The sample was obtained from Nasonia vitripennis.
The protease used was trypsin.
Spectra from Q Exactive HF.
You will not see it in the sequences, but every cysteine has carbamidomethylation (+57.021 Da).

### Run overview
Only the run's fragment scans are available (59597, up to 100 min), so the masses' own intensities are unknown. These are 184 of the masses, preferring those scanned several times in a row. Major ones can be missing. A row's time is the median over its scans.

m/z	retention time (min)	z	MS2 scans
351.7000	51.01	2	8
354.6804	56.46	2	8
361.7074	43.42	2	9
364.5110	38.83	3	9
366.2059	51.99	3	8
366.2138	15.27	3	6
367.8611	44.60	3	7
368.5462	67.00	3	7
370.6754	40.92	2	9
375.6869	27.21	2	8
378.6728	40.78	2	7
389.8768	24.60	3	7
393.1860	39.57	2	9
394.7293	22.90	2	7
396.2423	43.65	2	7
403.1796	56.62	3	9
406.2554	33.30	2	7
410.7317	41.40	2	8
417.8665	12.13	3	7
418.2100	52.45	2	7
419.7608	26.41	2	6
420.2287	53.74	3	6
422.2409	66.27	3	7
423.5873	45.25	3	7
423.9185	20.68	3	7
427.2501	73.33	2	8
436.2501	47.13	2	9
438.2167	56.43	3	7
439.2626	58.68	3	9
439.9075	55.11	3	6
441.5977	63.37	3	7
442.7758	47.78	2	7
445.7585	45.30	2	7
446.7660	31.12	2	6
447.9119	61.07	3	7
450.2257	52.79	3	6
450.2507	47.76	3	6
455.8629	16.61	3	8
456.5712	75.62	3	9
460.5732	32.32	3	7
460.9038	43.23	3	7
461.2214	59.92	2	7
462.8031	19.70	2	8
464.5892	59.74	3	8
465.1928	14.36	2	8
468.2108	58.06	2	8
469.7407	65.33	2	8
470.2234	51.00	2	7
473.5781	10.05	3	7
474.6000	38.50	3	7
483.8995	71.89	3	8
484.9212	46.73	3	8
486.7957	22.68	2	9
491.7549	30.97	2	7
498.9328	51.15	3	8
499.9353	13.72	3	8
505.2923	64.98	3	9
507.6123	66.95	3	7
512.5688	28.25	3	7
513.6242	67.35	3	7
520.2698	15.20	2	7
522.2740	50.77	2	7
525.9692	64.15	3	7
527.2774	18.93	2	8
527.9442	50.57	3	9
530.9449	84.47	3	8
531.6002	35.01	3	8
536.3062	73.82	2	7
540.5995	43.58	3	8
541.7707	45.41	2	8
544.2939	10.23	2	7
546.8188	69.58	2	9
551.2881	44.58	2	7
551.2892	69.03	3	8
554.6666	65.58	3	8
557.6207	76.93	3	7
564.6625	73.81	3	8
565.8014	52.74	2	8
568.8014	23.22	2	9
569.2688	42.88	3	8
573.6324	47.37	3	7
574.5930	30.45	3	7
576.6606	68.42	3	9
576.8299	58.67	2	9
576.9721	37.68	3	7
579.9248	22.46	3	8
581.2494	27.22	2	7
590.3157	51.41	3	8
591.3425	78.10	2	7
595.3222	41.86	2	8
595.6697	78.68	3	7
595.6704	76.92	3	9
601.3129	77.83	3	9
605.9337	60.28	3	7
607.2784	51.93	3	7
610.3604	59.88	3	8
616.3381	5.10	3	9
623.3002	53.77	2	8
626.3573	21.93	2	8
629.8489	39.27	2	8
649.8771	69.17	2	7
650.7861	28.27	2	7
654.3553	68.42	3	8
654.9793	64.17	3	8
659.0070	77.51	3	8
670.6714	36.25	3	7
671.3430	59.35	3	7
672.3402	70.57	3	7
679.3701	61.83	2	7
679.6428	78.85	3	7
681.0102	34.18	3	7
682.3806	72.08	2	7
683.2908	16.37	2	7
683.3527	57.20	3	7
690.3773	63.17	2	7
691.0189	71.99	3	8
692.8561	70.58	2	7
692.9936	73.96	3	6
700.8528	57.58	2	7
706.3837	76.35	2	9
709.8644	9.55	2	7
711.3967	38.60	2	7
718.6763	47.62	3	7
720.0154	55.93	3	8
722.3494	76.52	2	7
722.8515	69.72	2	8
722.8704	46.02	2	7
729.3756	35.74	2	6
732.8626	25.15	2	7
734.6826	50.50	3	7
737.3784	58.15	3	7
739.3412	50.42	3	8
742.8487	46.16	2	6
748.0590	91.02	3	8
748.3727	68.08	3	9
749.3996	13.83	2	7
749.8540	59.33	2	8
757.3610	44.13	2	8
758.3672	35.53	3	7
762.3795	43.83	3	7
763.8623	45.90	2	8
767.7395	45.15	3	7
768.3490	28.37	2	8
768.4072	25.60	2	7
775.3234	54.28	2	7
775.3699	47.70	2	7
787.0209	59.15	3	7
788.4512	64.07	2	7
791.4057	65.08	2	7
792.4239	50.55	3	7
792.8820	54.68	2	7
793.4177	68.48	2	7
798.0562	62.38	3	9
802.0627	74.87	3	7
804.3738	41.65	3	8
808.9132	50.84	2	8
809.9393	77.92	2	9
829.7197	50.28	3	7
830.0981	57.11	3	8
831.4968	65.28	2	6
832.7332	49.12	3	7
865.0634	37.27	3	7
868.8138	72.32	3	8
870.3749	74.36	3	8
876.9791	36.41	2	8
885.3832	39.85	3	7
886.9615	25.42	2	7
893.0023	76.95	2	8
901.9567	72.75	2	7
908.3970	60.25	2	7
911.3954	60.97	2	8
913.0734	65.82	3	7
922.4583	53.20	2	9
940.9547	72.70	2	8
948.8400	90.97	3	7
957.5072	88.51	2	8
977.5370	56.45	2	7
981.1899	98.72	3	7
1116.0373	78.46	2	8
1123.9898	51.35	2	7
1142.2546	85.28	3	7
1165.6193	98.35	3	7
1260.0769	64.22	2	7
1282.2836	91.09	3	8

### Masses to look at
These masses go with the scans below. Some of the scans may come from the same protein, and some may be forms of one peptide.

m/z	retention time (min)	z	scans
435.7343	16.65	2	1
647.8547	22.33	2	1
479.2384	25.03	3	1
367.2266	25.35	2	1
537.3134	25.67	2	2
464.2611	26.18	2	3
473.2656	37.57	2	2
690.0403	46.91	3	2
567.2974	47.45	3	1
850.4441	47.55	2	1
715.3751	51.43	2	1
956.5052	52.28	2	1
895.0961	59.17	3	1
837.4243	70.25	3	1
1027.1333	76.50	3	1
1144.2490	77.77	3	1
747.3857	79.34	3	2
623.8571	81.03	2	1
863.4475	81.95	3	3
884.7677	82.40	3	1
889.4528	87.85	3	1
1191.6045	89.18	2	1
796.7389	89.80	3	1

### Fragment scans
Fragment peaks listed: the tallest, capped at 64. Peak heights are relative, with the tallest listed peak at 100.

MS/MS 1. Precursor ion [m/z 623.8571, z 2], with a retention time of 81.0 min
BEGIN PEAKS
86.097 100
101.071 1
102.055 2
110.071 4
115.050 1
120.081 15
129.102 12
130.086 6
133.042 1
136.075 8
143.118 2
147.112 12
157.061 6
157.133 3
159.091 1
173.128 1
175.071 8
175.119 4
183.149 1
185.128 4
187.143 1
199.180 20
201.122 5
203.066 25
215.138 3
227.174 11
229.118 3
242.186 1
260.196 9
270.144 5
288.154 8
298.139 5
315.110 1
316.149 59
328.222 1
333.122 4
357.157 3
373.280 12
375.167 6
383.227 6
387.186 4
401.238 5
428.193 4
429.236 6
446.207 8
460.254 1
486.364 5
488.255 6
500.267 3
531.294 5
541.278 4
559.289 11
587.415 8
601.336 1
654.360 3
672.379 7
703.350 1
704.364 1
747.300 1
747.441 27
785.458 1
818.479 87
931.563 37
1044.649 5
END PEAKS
Peptide matches: {"SDLLACTLLLK": "confident, 99%"}
Source protein: Presequence protease, mitochondrial (100120144, A0A7M7G4T9)
Interpreted peaks:
ion	m/z
y1	147.112
y2	260.196
y3	373.280
y4	486.364
y5	587.415
y6	747.441
y7	818.479
y8	931.563
y9	1044.649
b2	203.066
b3	316.149
b4	429.236
b5	500.267
y1-18	129.102
y1-17	130.086
y2-18	242.186
b3-18	298.139
a2	175.071
a3	288.154
a4	401.238
int. LA-28	157.133
int. LA	185.128
int. TL-28	187.143
int. LL-28	199.180
int. DL-28	201.122
int. TL	215.138
int. LL	227.174
int. DL	229.118
int. ACT-18	315.110
int. TLL	328.222
int. ACT	333.122
int. CTL-18	357.157
int. CTL	375.167
int. LACT	446.207
int. CTLL	488.255
immonium L/I	86.097
immonium C(cam)	133.042

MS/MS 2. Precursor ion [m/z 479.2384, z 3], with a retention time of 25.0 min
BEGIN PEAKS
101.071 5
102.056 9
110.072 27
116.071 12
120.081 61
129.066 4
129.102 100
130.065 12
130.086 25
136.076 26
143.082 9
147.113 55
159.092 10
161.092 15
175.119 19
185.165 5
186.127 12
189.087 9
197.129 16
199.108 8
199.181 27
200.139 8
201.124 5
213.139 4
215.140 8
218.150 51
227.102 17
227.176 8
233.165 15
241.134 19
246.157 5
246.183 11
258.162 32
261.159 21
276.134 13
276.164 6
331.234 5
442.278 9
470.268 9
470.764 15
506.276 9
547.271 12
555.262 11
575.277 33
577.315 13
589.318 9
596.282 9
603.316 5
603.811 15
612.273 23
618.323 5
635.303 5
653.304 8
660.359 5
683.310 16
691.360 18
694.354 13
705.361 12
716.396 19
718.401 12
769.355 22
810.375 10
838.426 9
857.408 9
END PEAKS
Peptide matches: {"KESNHFNASMLR selected as M+2": "fairly confident, 95%"}
Source protein: Presequence protease, mitochondrial (100120144, A0A7M7G4T9)
Interpreted peaks:
ion	m/z
y1	175.119
y4	506.276
y5	577.315
y6	691.360
y7	838.426
y11^2	653.304
b5	596.282
immonium E	102.056
immonium H	110.072
immonium F	120.081

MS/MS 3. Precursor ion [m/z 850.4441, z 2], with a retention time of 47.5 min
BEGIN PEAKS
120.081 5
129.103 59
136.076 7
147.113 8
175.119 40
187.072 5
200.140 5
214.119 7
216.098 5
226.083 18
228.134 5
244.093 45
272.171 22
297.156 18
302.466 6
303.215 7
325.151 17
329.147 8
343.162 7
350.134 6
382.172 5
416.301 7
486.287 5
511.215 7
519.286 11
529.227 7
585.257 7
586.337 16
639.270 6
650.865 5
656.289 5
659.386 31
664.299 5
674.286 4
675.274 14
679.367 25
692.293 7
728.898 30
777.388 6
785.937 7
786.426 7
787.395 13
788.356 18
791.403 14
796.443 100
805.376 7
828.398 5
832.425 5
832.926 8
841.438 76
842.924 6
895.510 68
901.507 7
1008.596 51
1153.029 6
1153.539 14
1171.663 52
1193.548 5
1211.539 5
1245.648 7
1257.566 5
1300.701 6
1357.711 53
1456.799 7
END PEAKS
Peptide matches: {"ENVGEYLVHNELKR": "confident, 99%"}
Source protein: Presequence protease, mitochondrial (100120144, A0A7M7G4T9)
Interpreted peaks:
ion	m/z
y1	175.119
y2	303.215
y3	416.301
y5	659.386
y6	796.443
y7	895.510
y8	1008.596
y9	1171.663
y9^2	586.337
y10	1300.701
y10^2	650.865
y11	1357.711
y11^2	679.367
y12	1456.799
y12^2	728.898
b2	244.093
b3	343.162
b5	529.227
b6	692.293
b7	805.376
b2-18	226.083
b3-18	325.151
b4-18	382.172
b5-18	511.215
b6-18	674.286
b6-17	675.274
b7-17	788.356
a2	216.098
a6	664.299
precursor-18^2	841.438
int. GE	187.072
int. NV	214.119
int. GEY	350.134
immonium Y	136.076

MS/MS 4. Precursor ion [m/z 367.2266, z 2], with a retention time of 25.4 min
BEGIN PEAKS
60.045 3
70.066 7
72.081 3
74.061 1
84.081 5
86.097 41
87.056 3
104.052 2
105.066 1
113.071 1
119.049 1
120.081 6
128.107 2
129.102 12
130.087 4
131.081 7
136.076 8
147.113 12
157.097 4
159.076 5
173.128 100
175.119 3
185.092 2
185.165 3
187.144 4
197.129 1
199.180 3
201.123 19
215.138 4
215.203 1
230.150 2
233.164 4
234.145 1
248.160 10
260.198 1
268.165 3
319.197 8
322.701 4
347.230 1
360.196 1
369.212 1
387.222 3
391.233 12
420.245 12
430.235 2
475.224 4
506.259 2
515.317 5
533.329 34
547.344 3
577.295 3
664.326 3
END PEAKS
Peptide matches: {"SILTATK": "fairly confident, 85%"}
Source protein: Presequence protease, mitochondrial (100120144, A0A7M7G4T9)
Interpreted peaks:
ion	m/z
y1	147.113
y2	248.160
y3	319.197
y4	420.245
y5	533.329
b2	201.123
y1-18	129.102
y1-17	130.087
y2-18	230.150
y5-18	515.317
a1	60.045
a2	173.128
int. LT-28	187.144
int. LT-18	197.129
int. LT	215.138
int. LTAT	387.222
immonium T	74.061
immonium K-17	84.081
immonium L/I	86.097

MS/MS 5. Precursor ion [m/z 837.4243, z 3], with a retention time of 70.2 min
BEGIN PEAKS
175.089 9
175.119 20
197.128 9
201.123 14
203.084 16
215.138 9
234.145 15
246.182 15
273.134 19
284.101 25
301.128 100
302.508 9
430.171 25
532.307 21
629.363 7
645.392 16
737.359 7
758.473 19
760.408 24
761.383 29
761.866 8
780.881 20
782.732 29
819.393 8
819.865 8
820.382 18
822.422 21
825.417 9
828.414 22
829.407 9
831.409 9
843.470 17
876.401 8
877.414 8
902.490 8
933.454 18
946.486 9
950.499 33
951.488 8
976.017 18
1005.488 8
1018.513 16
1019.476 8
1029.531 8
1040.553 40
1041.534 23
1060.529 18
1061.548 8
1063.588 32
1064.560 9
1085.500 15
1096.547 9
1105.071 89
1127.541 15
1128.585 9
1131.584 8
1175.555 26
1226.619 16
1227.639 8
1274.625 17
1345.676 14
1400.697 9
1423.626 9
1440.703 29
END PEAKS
Peptide matches: {"YHEEFYRPENLCIIITGQVK selected as M+1": "fairly confident, 90%"}
Source protein: Presequence protease, mitochondrial (100120144, A0A7M7G4T9)
Interpreted peaks:
ion	m/z
y2	246.182
y5	532.307
y6	645.392
y7	758.473
y15^2	902.490
y16^2	976.017
y17^2	1040.553
y18^2	1105.071
y19^3	782.732
b2	301.128
b3	430.171
b12^2	819.865
b13^2	876.401
y18-17^2	1096.547
a2	273.134
precursor-17^3	831.409

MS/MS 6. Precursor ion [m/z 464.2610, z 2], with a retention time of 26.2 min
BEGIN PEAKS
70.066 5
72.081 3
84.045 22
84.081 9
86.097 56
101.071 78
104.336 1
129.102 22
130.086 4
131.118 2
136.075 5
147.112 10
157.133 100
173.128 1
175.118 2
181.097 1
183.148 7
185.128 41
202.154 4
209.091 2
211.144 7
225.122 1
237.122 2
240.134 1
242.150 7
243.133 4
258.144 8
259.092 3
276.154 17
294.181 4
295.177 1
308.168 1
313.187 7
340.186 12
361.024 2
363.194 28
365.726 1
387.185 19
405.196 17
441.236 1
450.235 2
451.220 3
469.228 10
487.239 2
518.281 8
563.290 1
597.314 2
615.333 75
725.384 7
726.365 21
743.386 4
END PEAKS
Peptide matches: {"ALQPIEEK": "confident, 99%"}
Source protein: Presequence protease, mitochondrial (100120144, A0A7M7G4T9)
Interpreted peaks:
ion	m/z
y1	147.112
y2	276.154
y3	405.196
y4	518.281
y5	615.333
y5^2	308.168
y6	743.386
b2	185.128
b3	313.187
y1-18	129.102
y1-17	130.086
y2-18	258.144
y3-18	387.185
y6-18	725.384
y6-17	726.365
y6-18^2	363.194
b3-18	295.177
a2	157.133
int. PI-28	183.148
int. PI	211.144
int. IE-18	225.122
int. LQ	242.150
int. IE	243.133
int. EE	259.092
int. PIE	340.186
int. PIEE	469.228
immonium P	70.066
immonium E-18	84.045
immonium K-17	84.081
immonium L/I	86.097
immonium Q	101.071

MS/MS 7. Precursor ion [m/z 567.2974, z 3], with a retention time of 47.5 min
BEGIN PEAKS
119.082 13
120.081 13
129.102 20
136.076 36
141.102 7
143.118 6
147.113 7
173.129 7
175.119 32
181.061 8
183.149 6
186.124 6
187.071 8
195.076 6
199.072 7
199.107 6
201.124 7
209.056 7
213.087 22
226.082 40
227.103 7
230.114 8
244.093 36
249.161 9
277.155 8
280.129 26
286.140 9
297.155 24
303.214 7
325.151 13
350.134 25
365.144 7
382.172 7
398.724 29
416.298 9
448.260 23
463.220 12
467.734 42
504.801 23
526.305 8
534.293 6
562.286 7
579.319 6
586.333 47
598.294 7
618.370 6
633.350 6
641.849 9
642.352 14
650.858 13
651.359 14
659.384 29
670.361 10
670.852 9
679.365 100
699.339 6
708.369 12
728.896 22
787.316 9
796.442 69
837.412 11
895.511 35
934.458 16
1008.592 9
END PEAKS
The same neutral mass as scan 3, at another charge and at about the same time. Recurring here: that scan's y5, y6, y7, y8, y9^2, y10^2, y11^2 and y12^2.
Peptide matches: {"ENVGEYLVHNELKR": "confident, 99%"}
Source protein: Presequence protease, mitochondrial (100120144, A0A7M7G4T9)
Interpreted peaks:
ion	m/z
y1	175.119
y2	303.214
y3	416.298
y5	659.384
y6	796.442
y6^2	398.724
y7	895.511
y7^2	448.260
y8	1008.592
y8^2	504.801
y9^2	586.333
y10^2	650.858
y11^2	679.365
y12^2	728.896
b2	244.093
b12^2	699.339
y5-17	642.352
y10-18^2	641.849
y11-18^2	670.361
y11-17^2	670.852
b2-18	226.082
b3-18	325.151
b4-18	382.172
int. GE	187.071
int. YL-28	249.161
int. YL	277.155
int. VGE	286.140
int. GEY	350.134
int. GEYL	463.220
immonium Y	136.076
y10^2 M+1	651.359

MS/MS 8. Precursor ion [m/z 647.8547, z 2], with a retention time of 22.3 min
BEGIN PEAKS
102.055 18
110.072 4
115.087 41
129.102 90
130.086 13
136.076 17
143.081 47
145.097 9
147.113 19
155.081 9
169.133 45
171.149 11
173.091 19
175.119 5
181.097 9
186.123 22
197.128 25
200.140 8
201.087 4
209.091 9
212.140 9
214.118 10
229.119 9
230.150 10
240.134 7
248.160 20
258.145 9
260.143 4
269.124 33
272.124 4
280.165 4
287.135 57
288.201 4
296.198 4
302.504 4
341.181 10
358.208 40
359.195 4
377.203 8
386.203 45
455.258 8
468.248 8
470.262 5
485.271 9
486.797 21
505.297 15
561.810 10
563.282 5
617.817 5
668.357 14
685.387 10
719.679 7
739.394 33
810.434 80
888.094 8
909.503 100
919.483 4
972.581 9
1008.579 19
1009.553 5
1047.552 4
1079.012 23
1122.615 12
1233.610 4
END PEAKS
Peptide matches: {"ATNVVAAYKETK": "confident, 99%"}
Source protein: Presequence protease, mitochondrial (100120144, A0A7M7G4T9)
Interpreted peaks:
ion	m/z
y1	147.113
y2	248.160
y3	377.203
y4	505.297
y5	668.357
y6	739.394
y7	810.434
y8	909.503
y8^2	455.258
y9	1008.579
y10	1122.615
y10^2	561.810
b2	173.091
b3	287.135
b4	386.203
b5	485.271
b10	1047.552
y1-18	129.102
y1-17	130.086
y2-18	230.150
y3-18	359.195
b2-18	155.081
b3-18	269.124
b5-17	468.248
a2	145.097
a4	358.208
int. AA-28	115.087
int. AA	143.081
int. NV-28	186.123
int. NV	214.118
int. KE-18	240.134
int. KE	258.145
immonium E	102.055
immonium Y	136.076

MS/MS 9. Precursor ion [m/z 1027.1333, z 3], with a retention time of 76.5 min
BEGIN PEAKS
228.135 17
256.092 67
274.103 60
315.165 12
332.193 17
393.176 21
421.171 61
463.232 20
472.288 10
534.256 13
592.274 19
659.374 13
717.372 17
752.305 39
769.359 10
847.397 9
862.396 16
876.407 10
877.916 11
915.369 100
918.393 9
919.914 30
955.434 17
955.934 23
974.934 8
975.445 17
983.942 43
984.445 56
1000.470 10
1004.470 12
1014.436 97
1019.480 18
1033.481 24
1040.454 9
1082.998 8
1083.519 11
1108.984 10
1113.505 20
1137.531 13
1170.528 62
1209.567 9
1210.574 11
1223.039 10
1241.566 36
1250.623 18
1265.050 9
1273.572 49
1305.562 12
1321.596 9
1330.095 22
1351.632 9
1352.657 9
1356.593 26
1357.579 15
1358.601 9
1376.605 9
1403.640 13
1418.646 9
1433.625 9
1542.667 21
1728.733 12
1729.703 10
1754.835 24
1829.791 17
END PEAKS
Peptide matches: {"DSAFITEVHHITGEGEDAGVVYCEMQGK": "confident, 99%"}
Source protein: Presequence protease, mitochondrial (100120144, A0A7M7G4T9)
Interpreted peaks:
ion	m/z
y3	332.193
y4	463.232
y5	592.274
y6	752.305
y7	915.369
y8	1014.436
y9	1113.505
y10	1170.528
y11	1241.566
y12	1356.593
y14	1542.667
y16	1728.733
y17	1829.791
y19^2	1040.454
y20^2	1108.984
y22^2	1223.039
y23^2	1273.572
y24^2	1330.095
y25^2	1403.640
b3	274.103
b4	421.171
b5	534.256
b9	1000.470
b10	1137.531
b11	1250.623
b14^2	769.359
b16^2	862.396
b17^2	919.914
b18^2	955.434
b19^2	983.942
b20^2	1033.481
b21^2	1082.998
y3-17	315.165
y23-17^2	1265.050
y24-17^2	1321.596
b3-18	256.092
b19-18^2	974.934
a4	393.176
int. AGV	228.135
b18^2 M+1	955.934
b19^2 M+1	984.445

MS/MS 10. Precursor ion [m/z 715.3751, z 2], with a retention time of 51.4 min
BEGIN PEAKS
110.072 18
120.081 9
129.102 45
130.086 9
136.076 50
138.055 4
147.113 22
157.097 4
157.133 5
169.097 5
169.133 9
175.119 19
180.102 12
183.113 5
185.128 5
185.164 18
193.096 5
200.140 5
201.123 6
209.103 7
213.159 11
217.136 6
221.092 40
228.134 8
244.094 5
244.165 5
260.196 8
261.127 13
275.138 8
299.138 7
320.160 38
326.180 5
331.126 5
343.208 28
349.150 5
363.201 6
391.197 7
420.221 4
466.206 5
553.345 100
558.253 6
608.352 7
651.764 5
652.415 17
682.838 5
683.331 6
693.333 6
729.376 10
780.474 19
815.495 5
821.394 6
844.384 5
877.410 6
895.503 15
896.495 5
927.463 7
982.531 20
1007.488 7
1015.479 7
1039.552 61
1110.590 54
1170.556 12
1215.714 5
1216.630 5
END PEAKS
Peptide matches: {"YGVAGSDQVPLPAR": "confident, 99%"}
Source protein: protein kinase C (A0A7M7H3Q4)
Interpreted peaks:
ion	m/z
y1	175.119
y3	343.208
y5	553.345
y6	652.415
y7	780.474
y8	895.503
y9	982.531
y10	1039.552
y11	1110.590
b2	221.092
b3	320.160
b4	391.197
b9	877.410
y3-17	326.180
a2	193.096
a4	363.201
int. GV-28	129.102
int. GV	157.097
int. PA	169.097
int. QV-28	200.140
int. QV	228.134
int. DQ	244.094
int. SDQ	331.126
immonium Y	136.076

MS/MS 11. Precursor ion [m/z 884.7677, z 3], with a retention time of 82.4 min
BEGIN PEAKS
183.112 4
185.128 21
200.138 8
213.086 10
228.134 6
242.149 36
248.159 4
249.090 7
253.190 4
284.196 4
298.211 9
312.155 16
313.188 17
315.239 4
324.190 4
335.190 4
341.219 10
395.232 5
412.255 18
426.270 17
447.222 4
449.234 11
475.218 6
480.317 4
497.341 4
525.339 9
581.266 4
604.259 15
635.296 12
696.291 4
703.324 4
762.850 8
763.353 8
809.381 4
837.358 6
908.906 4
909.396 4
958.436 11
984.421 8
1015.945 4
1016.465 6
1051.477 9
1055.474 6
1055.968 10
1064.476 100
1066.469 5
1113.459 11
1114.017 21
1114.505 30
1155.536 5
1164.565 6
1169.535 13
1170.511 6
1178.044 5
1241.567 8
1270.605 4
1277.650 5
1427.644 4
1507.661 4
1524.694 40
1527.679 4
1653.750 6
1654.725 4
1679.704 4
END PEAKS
Peptide matches: {"LAIQVPDVYEPWKEFSDADNSTK": "confident, 99%"}
Source protein: Presequence protease, mitochondrial (100120144, A0A7M7G4T9)
Interpreted peaks:
ion	m/z
y2	248.159
y3	335.190
y4	449.234
y6	635.296
y8	837.358
y9	984.421
y10	1113.459
y11	1241.567
y12	1427.644
y13	1524.694
y13^2	762.850
y14	1653.750
y15^2	908.906
y16^2	958.436
y17^2	1015.945
y18^2	1064.476
y19^2	1114.017
y20^2	1178.044
b2	185.128
b3	298.211
b4	426.270
b5	525.339
y13-17	1507.661
y18-18^2	1055.474
y18-17^2	1055.968
y20-17^2	1169.535
a5	497.341
int. QV-28	200.138
int. PD	213.086
int. QV	228.134
int. IQ	242.149
int. VPD	312.155
int. AIQ	313.188
int. IQV	341.219
int. AIQV	412.255
int. PDVY	475.218
int. PDVYE	604.259
y13^2 M+1	763.353

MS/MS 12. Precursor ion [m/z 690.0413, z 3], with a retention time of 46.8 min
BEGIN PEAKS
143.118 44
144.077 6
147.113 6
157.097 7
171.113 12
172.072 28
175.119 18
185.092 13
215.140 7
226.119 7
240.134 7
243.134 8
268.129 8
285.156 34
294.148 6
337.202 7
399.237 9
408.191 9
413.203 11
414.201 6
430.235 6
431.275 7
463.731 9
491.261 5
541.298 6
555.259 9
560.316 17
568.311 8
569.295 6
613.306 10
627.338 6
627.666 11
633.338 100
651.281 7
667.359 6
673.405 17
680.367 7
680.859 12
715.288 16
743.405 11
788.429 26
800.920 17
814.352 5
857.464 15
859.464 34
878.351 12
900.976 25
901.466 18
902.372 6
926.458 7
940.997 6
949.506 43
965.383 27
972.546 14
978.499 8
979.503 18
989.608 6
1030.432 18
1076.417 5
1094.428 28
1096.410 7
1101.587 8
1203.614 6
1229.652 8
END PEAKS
Peptide matches: {"GIPSIDKQQELADIEQKR": "confident, 99%"}
Source protein: Presequence protease, mitochondrial (100120144, A0A7M7G4T9)
Interpreted peaks:
ion	m/z
y1	175.119
y3	431.275
y4	560.316
y5	673.405
y5^2	337.202
y6	788.429
y7	859.464
y7^2	430.235
y8	972.546
y9	1101.587
y10	1229.652
y12^2	743.405
y13^2	800.920
y14^2	857.464
y15^2	900.976
y16^2	949.506
y16^3	633.338
b2	171.113
y16-17^2	940.997
a2	143.118
int. PSID	413.203
int. PSIDK	541.298
Likely co-fragmented peptide: NGLESYCFNM[+15.9949]K (2+, m/z 689.79): y1 147.113, b2 172.072, b3 285.156, y2 294.148, y3 408.191, b4 414.201, y4 555.259, y5 715.288, y6 878.351, y7 965.383, y8 1094.428

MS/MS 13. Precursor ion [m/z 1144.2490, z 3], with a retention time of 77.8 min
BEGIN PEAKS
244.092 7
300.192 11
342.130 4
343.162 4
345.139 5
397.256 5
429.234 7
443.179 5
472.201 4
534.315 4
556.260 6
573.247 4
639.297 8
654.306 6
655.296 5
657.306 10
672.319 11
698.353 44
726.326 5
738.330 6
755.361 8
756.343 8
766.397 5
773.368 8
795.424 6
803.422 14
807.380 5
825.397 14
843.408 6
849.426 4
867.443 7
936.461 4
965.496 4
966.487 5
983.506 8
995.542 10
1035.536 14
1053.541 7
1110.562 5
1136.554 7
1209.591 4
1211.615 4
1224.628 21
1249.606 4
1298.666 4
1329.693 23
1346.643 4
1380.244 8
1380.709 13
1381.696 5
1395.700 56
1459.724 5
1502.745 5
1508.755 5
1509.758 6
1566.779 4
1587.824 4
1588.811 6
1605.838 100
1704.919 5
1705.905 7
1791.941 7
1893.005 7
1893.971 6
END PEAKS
Peptide matches: {"SIVENETPIPDETLTSVPIPSTDSINFHHIK": "confident, 99%"}
Source protein: Presequence protease, mitochondrial (100120144, A0A7M7G4T9)
Interpreted peaks:
ion	m/z
y3	397.256
y4	534.315
y6	795.424
y8	995.542
y9	1110.562
y10	1211.615
y12	1395.700
y12^2	698.353
y14	1605.838
y14^2	803.422
y15	1704.919
y16	1791.941
y17	1893.005
y22^2	1224.628
y24^2	1329.693
b3	300.192
b4	429.234
b6	672.319
b7	773.368
b9	983.506
y14-18	1587.824
y14-17	1588.811
b6-18	654.306
b6-17	655.296
b7-18	755.361
b7-17	756.343
b9-18	965.496
b9-17	966.487
b28-18^2	1508.755
int. EN	244.092
int. PDE	342.130
int. VEN	343.162
int. NET	345.139
int. PDET	443.179
int. VENE	472.201
int. PDETL	556.260
int. PDETLT	657.306

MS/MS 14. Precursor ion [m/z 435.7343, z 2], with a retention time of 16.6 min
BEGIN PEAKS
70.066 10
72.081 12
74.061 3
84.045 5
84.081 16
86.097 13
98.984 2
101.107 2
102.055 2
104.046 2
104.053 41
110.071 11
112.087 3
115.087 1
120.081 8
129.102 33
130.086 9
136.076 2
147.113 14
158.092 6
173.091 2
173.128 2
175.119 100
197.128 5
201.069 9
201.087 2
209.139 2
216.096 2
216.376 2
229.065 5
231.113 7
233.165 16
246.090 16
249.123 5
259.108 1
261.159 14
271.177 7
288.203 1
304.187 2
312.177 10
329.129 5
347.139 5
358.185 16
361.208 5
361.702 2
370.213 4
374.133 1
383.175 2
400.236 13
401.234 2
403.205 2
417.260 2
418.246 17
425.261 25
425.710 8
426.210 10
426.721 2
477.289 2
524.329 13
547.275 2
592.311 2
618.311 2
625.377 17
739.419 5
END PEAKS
Peptide matches: {"MNTVIHR": "confident, 99%"}
Source protein: Presequence protease, mitochondrial (100120144, A0A7M7G4T9)
Interpreted peaks:
ion	m/z
y1	175.119
y2	312.177
y3	425.261
y4	524.329
y5	625.377
y6	739.419
y6^2	370.213
b2	246.090
b3	347.139
y1-17	158.092
y5-18^2	304.187
y6-18^2	361.208
y6-17^2	361.702
b2-17	229.065
b3-18	329.129
int. NT	216.096
immonium V	72.081
immonium T	74.061
immonium L/I	86.097
immonium M	104.053
immonium H	110.071
immonium R-17	112.087

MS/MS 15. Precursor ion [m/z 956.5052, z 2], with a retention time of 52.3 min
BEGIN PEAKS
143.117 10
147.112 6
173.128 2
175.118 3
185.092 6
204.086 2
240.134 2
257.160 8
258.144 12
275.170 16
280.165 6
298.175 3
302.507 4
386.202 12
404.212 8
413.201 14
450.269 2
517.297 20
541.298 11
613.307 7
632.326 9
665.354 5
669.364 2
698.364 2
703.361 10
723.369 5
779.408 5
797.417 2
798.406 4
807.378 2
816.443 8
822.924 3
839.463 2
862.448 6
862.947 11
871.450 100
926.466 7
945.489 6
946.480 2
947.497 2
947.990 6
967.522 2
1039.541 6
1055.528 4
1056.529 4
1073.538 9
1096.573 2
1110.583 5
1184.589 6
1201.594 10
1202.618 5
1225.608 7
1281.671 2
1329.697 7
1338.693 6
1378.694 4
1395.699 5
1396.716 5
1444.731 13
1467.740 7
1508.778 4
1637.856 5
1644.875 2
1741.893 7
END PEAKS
Relative to scan 12, the neutral mass is about 156.11 Da lighter. Moved by the same mass: scan 12's y3 to 275.170 (y2 here), y4 to 404.212 (y3 here), y5 to 517.297 (y4 here), y6 to 632.326 (y5 here), y7 to 703.361 (y6 here).
Peptide matches: {"GIPSIDKQQELADIEQK": "confident, 99%"}
Source protein: Presequence protease, mitochondrial (100120144, A0A7M7G4T9)
Interpreted peaks:
ion	m/z
y1	147.112
y2	275.170
y3	404.212
y4	517.297
y5	632.326
y6	703.361
y7	816.443
y8	945.489
y9	1073.538
y10	1201.594
y11	1329.697
y11^2	665.354
y12	1444.731
y13^2	779.408
y14^2	822.924
y15	1741.893
y15^2	871.450
b8	839.463
b9	967.522
b10	1096.573
b13	1395.699
b13^2	698.364
b14	1508.778
b15	1637.856
y2-18	257.160
y2-17	258.144
y3-18	386.202
y9-18	1055.528
y9-17	1056.529
y10-17	1184.589
y15-18^2	862.448
y15-17^2	862.947
b5-18	450.269
b13-17	1378.694
a2	143.117
precursor-18^2	947.497
precursor-17^2	947.990
int. PS	185.092
int. IPS-18	280.165
int. IPS	298.175
int. PSID	413.201
int. PSIDK	541.298

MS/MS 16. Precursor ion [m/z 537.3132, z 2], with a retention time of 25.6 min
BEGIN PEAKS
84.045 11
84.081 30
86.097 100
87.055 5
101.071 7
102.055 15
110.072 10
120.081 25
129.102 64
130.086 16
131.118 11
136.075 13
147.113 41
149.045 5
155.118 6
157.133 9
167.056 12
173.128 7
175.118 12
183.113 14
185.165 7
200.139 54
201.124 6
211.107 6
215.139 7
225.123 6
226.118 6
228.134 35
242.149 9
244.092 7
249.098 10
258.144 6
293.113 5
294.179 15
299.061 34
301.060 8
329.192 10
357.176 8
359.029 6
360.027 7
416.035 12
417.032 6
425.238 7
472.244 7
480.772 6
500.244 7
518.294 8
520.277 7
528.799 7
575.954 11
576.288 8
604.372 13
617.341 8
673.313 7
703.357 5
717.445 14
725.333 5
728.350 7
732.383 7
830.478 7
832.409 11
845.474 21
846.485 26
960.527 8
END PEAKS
Peptide matches: {"LNEIESLKK": "fairly confident, 95%"}
Source protein: Presequence protease, mitochondrial (100120144, A0A7M7G4T9)
Interpreted peaks:
ion	m/z
y1	147.113
y5	604.372
y6	717.445
y7	846.485
y8	960.527
y8^2	480.772
b2	228.134
b3	357.176
y1-18	129.102
y1-17	130.086
y5-17^2	294.179
b2-17	211.107
a2	200.139
precursor-17^2	528.799
immonium E-18	84.045
immonium K-17	84.081
immonium L/I	86.097
immonium N	87.055
immonium E	102.055

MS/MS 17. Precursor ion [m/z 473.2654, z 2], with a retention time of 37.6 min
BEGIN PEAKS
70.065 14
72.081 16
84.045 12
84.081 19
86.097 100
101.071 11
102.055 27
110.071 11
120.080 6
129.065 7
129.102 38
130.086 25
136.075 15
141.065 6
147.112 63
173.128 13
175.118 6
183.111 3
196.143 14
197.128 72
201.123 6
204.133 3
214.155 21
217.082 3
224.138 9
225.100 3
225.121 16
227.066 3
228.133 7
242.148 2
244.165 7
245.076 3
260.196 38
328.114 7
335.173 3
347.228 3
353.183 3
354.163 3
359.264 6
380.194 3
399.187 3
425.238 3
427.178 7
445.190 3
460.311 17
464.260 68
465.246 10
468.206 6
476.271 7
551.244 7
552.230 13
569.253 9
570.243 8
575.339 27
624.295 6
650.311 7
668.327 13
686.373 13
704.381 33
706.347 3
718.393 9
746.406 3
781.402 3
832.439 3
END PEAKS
Relative to scan 16, the neutral mass is about 128.10 Da lighter. Recurring here: that scan's b2 and y1. Shifted by that mass: scan 16's y5 to 476.271 (y4 here), y7 to 718.393 (y6 here), y8 to 832.439 (y7 here).
Peptide matches: {"LNEIESLK": "fairly confident, 90%"}
Source protein: Presequence protease, mitochondrial (100120144, A0A7M7G4T9)
Interpreted peaks:
ion	m/z
y1	147.112
y2	260.196
y3	347.228
y4	476.271
y6	718.393
y7	832.439
b2	228.133
y1-18	129.102
y1-17	130.086
b6-18	668.327
b7-18	781.402
precursor-18^2	464.260
immonium E-18	84.045
immonium K-17	84.081
immonium L/I	86.097
immonium E	102.055
Likely co-fragmented peptide: QLEDTVLK (2+, m/z 473.27): b2 242.148, y3 359.264, y4 460.311, y5 575.339, y6 704.381

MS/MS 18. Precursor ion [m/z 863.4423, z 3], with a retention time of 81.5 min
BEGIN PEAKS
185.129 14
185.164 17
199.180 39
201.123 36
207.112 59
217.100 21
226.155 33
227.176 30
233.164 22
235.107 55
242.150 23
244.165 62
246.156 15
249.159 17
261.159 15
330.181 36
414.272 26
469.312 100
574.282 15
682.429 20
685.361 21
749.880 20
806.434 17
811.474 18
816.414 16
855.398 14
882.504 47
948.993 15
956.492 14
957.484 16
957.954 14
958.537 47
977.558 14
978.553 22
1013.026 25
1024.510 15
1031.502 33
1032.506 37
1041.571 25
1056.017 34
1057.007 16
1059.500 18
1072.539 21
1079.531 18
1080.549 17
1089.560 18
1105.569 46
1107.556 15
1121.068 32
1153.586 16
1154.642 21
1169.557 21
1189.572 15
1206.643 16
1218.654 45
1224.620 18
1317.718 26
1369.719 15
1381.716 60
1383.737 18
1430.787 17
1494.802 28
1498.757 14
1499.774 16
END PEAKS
Peptide matches: {"FSLSENSESLLYLM[+15.9949]FENVPKPK": "fairly confident, 90%"}
Source protein: Presequence protease, mitochondrial (100120144, A0A7M7G4T9)
Interpreted peaks:
ion	m/z
y2	244.165
y4	469.312
y6	682.429
y7	811.474
y8	958.537
y9	1105.569
y10	1218.654
y11	1381.716
y12	1494.802
y17^2	1013.026
y19^2	1121.068
b2	235.107
y2-18	226.155
y9-64	1041.571
y11-64	1317.718
b2-18	217.100
b3-18	330.181
b11-18	1189.572
a2	207.112
int. LL-28	199.180
int. SL	201.123
int. LL	227.176

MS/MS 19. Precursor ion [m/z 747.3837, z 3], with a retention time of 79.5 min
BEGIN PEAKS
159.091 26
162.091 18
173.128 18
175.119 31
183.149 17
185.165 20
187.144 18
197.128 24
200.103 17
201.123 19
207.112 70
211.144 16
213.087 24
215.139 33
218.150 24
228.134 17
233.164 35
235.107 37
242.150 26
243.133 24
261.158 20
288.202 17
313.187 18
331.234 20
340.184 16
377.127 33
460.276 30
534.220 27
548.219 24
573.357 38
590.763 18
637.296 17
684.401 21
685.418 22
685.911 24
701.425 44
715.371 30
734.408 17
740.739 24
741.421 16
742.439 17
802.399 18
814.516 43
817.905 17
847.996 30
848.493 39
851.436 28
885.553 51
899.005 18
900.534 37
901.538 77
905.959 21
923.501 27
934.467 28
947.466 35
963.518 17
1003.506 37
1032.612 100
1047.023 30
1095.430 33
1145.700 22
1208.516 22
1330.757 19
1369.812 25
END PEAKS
Peptide matches: {"FSCGAYSHNAIFALQLELAK": "fairly confident, 90%"}
Source protein: Presequence protease, mitochondrial (100120144, A0A7M7G4T9)
Interpreted peaks:
ion	m/z
y2	218.150
y3	331.234
y4	460.276
y5	573.357
y6	701.425
y7	814.516
y8	885.553
y9	1032.612
y10	1145.700
y12	1330.757
y13^2	734.408
y17^2	923.501
y18^2	1003.506
y19^2	1047.023
b2	235.107
b10	1095.430
b10^2	548.219
b11	1208.516
y2-17	201.123
y6-17	684.401
b3-18	377.127
a2	207.112
int. LE-28	215.139
int. IF-28	233.164
int. LQ	242.150
int. LE	243.133
int. IF	261.158
int. ALQ	313.187

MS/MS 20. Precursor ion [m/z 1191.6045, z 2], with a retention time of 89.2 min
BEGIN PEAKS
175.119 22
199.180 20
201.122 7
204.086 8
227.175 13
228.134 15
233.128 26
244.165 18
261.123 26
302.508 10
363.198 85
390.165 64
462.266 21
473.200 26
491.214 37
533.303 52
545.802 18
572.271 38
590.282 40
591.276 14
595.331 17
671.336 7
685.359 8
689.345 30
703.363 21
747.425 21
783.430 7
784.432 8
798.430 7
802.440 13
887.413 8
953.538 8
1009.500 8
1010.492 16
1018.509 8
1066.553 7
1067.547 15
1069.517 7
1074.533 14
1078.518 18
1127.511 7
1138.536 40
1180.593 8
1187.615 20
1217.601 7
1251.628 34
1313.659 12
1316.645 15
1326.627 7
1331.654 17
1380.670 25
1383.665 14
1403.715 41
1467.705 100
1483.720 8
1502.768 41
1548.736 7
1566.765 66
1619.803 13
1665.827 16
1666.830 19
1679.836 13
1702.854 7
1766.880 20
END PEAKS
Peptide matches: {"LIPYETVVSELEM[+15.9949]DTIAVSTR": "confident, 99%"}
Source protein: Presequence protease, mitochondrial (100120144, A0A7M7G4T9)
Interpreted peaks:
ion	m/z
y1	175.119
y3	363.198
y4	462.266
y5	533.303
y7	747.425
y9	1009.500
y10	1138.536
y11	1251.628
y12	1380.670
y13	1467.705
y14	1566.765
y15	1665.827
y16	1766.880
y19^2	1078.518
b2	227.175
y10-64	1074.533
y14-18	1548.736
y19-18^2	1069.517
b7-18	798.430
b13-18	1502.768
a2	199.180
int. TV	201.122
int. PY-28	233.128
int. PY	261.123
int. PYE	390.165
int. PYET	491.214
int. PYETV	590.282
int. PYETVV	689.345
y15 M+1	1666.830

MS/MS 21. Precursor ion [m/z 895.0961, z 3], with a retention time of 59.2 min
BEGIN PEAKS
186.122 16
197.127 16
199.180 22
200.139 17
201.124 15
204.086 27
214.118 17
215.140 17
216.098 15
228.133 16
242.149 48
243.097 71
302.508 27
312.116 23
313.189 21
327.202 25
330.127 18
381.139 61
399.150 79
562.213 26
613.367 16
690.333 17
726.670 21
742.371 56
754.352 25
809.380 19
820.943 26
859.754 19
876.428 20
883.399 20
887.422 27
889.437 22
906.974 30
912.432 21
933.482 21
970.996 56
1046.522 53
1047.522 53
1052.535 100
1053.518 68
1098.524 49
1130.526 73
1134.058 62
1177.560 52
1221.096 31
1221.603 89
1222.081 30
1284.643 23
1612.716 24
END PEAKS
Peptide matches: {"[+42.0106]-AESSYYQGDYIRHPVVYELSHK": "fairly confident, 90%"}
Source protein: protein kinase C (A0A7M7H3Q4)
Interpreted peaks:
ion	m/z
y13^2	820.943
y15^2	906.974
y16^2	970.996
y17^2	1052.535
y18^2	1134.058
y19^2	1177.560
y20^2	1221.096
b2	243.097
b3	330.127
b13	1612.716
b3-18	312.116
b4-18	399.150
b5-18	562.213

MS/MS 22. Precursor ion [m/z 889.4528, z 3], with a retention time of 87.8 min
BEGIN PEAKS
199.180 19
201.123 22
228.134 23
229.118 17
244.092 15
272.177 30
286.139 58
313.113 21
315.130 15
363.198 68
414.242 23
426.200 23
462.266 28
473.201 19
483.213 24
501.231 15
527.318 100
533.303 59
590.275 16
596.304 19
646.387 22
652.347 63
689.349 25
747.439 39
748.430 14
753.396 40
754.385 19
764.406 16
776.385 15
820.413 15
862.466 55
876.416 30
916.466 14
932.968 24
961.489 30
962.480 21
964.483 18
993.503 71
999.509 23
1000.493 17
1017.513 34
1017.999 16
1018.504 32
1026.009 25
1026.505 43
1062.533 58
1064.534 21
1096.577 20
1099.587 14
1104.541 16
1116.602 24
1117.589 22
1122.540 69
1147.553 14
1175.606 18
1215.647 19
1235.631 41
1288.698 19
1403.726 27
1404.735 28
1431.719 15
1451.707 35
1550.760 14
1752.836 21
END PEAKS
Against scan 20, the neutral mass is about 284.14 Da heavier. Recurring here: that scan's y3, y4, y5 and y7.
Peptide matches: {"DGKLIPYETVVSELEMDTIAVSTR": "fairly confident, 90%"}
Source protein: Presequence protease, mitochondrial (100120144, A0A7M7G4T9)
Interpreted peaks:
ion	m/z
y3	363.198
y4	462.266
y5	533.303
y6	646.387
y7	747.439
y8	862.466
y9	993.503
y10	1122.540
y11	1235.631
y13	1451.707
y14	1550.760
b4	414.242
b5	527.318
b8	916.466
b9	1017.513
b10	1116.602
b11	1215.647
b13	1431.719
y10-18	1104.541
b9-18	999.509
b9-17	1000.493
b10-17	1099.587
b14-17^2	764.406
int. TV	201.123
int. PYETVV	689.349

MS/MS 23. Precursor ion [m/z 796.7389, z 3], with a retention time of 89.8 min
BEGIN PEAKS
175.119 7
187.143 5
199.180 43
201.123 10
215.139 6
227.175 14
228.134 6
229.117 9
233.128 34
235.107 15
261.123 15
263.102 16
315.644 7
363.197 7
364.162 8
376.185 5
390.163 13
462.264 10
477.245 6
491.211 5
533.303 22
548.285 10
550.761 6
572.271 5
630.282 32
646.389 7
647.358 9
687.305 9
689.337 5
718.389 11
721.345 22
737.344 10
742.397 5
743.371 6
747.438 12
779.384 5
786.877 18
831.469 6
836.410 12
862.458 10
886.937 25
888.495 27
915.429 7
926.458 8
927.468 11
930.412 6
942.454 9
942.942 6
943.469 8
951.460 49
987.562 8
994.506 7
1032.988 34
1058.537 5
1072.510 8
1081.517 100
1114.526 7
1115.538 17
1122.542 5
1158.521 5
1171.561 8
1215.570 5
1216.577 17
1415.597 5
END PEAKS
Compared with scan 20, the neutral mass is about 6.00 Da heavier. Recurring here: that scan's b2, y1, y3, y4, y5 and y7. Moved by the same mass, divided by the ion's charge: that scan's y19^2 to 1081.517.
Peptide matches: {"LIPYETVVSELEMDTIAVSTR plus a sodium ion in place of a proton (+21.982 Da), site not determined": "fairly confident, 90%"}
Source protein: Presequence protease, mitochondrial (100120144, A0A7M7G4T9)
Interpreted peaks:
ion	m/z
y1	175.119
y3	363.197
y4	462.264
y5	533.303
y6	646.389
y7	747.438
y8	862.458
y10	1122.542
y13^2	737.344
y14^2	786.877
y15^2	836.410
y16^2	886.937
y17^2	951.460
y18^2	1032.988
y19^2	1081.517
y19^3	721.345
b2	227.175
y17-18^2	942.454
y17-17^2	942.942
y19-18^2	1072.510
a2	199.180
int. TI-28	187.143
int. TV	201.123
int. TI	215.139
int. PY-28	233.128
int. PY	261.123
int. PYE	390.163
int. PYET	491.211

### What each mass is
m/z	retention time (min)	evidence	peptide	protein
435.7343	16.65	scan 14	MNTVIHR	Presequence protease, mitochondrial (A0A7M7G4T9)
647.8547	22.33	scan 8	ATNVVAAYKETK	Presequence protease, mitochondrial (A0A7M7G4T9)
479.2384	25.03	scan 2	KESNHFNASMLR selected as M+2	Presequence protease, mitochondrial (A0A7M7G4T9)
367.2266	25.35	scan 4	SILTATK	Presequence protease, mitochondrial (A0A7M7G4T9)
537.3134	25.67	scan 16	LNEIESLKK	Presequence protease, mitochondrial (A0A7M7G4T9)
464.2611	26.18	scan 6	ALQPIEEK	Presequence protease, mitochondrial (A0A7M7G4T9)
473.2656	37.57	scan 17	LNEIESLK	Presequence protease, mitochondrial (A0A7M7G4T9)
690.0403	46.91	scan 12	GIPSIDKQQELADIEQKR	Presequence protease, mitochondrial (A0A7M7G4T9)
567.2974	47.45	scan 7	ENVGEYLVHNELKR	Presequence protease, mitochondrial (A0A7M7G4T9)
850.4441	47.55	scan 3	ENVGEYLVHNELKR	Presequence protease, mitochondrial (A0A7M7G4T9)
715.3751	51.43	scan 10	YGVAGSDQVPLPAR	protein kinase C (A0A7M7H3Q4)
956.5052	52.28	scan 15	GIPSIDKQQELADIEQK	Presequence protease, mitochondrial (A0A7M7G4T9)
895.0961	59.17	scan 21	[+42.0106]-AESSYYQGDYIRHPVVYELSHK	protein kinase C (A0A7M7H3Q4)
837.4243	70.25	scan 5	YHEEFYRPENLCIIITGQVK selected as M+1	Presequence protease, mitochondrial (A0A7M7G4T9)
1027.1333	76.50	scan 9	DSAFITEVHHITGEGEDAGVVYCEMQGK	Presequence protease, mitochondrial (A0A7M7G4T9)
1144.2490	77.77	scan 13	SIVENETPIPDETLTSVPIPSTDSINFHHIK	Presequence protease, mitochondrial (A0A7M7G4T9)
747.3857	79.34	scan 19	FSCGAYSHNAIFALQLELAK	Presequence protease, mitochondrial (A0A7M7G4T9)
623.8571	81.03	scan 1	SDLLACTLLLK	Presequence protease, mitochondrial (A0A7M7G4T9)
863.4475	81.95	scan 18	FSLSENSESLLYLM[+15.9949]FENVPKPK	Presequence protease, mitochondrial (A0A7M7G4T9)
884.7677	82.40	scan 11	LAIQVPDVYEPWKEFSDADNSTK	Presequence protease, mitochondrial (A0A7M7G4T9)
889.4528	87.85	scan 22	DGKLIPYETVVSELEMDTIAVSTR	Presequence protease, mitochondrial (A0A7M7G4T9)
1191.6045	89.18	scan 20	LIPYETVVSELEM[+15.9949]DTIAVSTR	Presequence protease, mitochondrial (A0A7M7G4T9)
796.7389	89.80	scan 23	LIPYETVVSELEMDTIAVSTR with a sodium ion in place of a proton (+21.982 Da); the site is not settled	Presequence protease, mitochondrial (A0A7M7G4T9)

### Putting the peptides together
- Scans 1, 2, 3, 4, 5, 6, 7, 8, 9, 11, 12, 13, 14, 15, 16, 17, 18, 19, 20, 22 and 23: 19 peptides of Presequence protease, mitochondrial (100120144, A0A7M7G4T9). These scans cover residues 139-180, 212-231, 238-245, 300-310, 337-358, 385-391, 429-437, 464-481, 504-534, 600-623, 632-651, 706-717, 747-753, 766-788 and 886-897 of its 1023 residues.
- Scans 10 and 21: 2 peptides of protein kinase C (A0A7M7H3Q4). These scans cover residues 2-37 of its 1089 residues.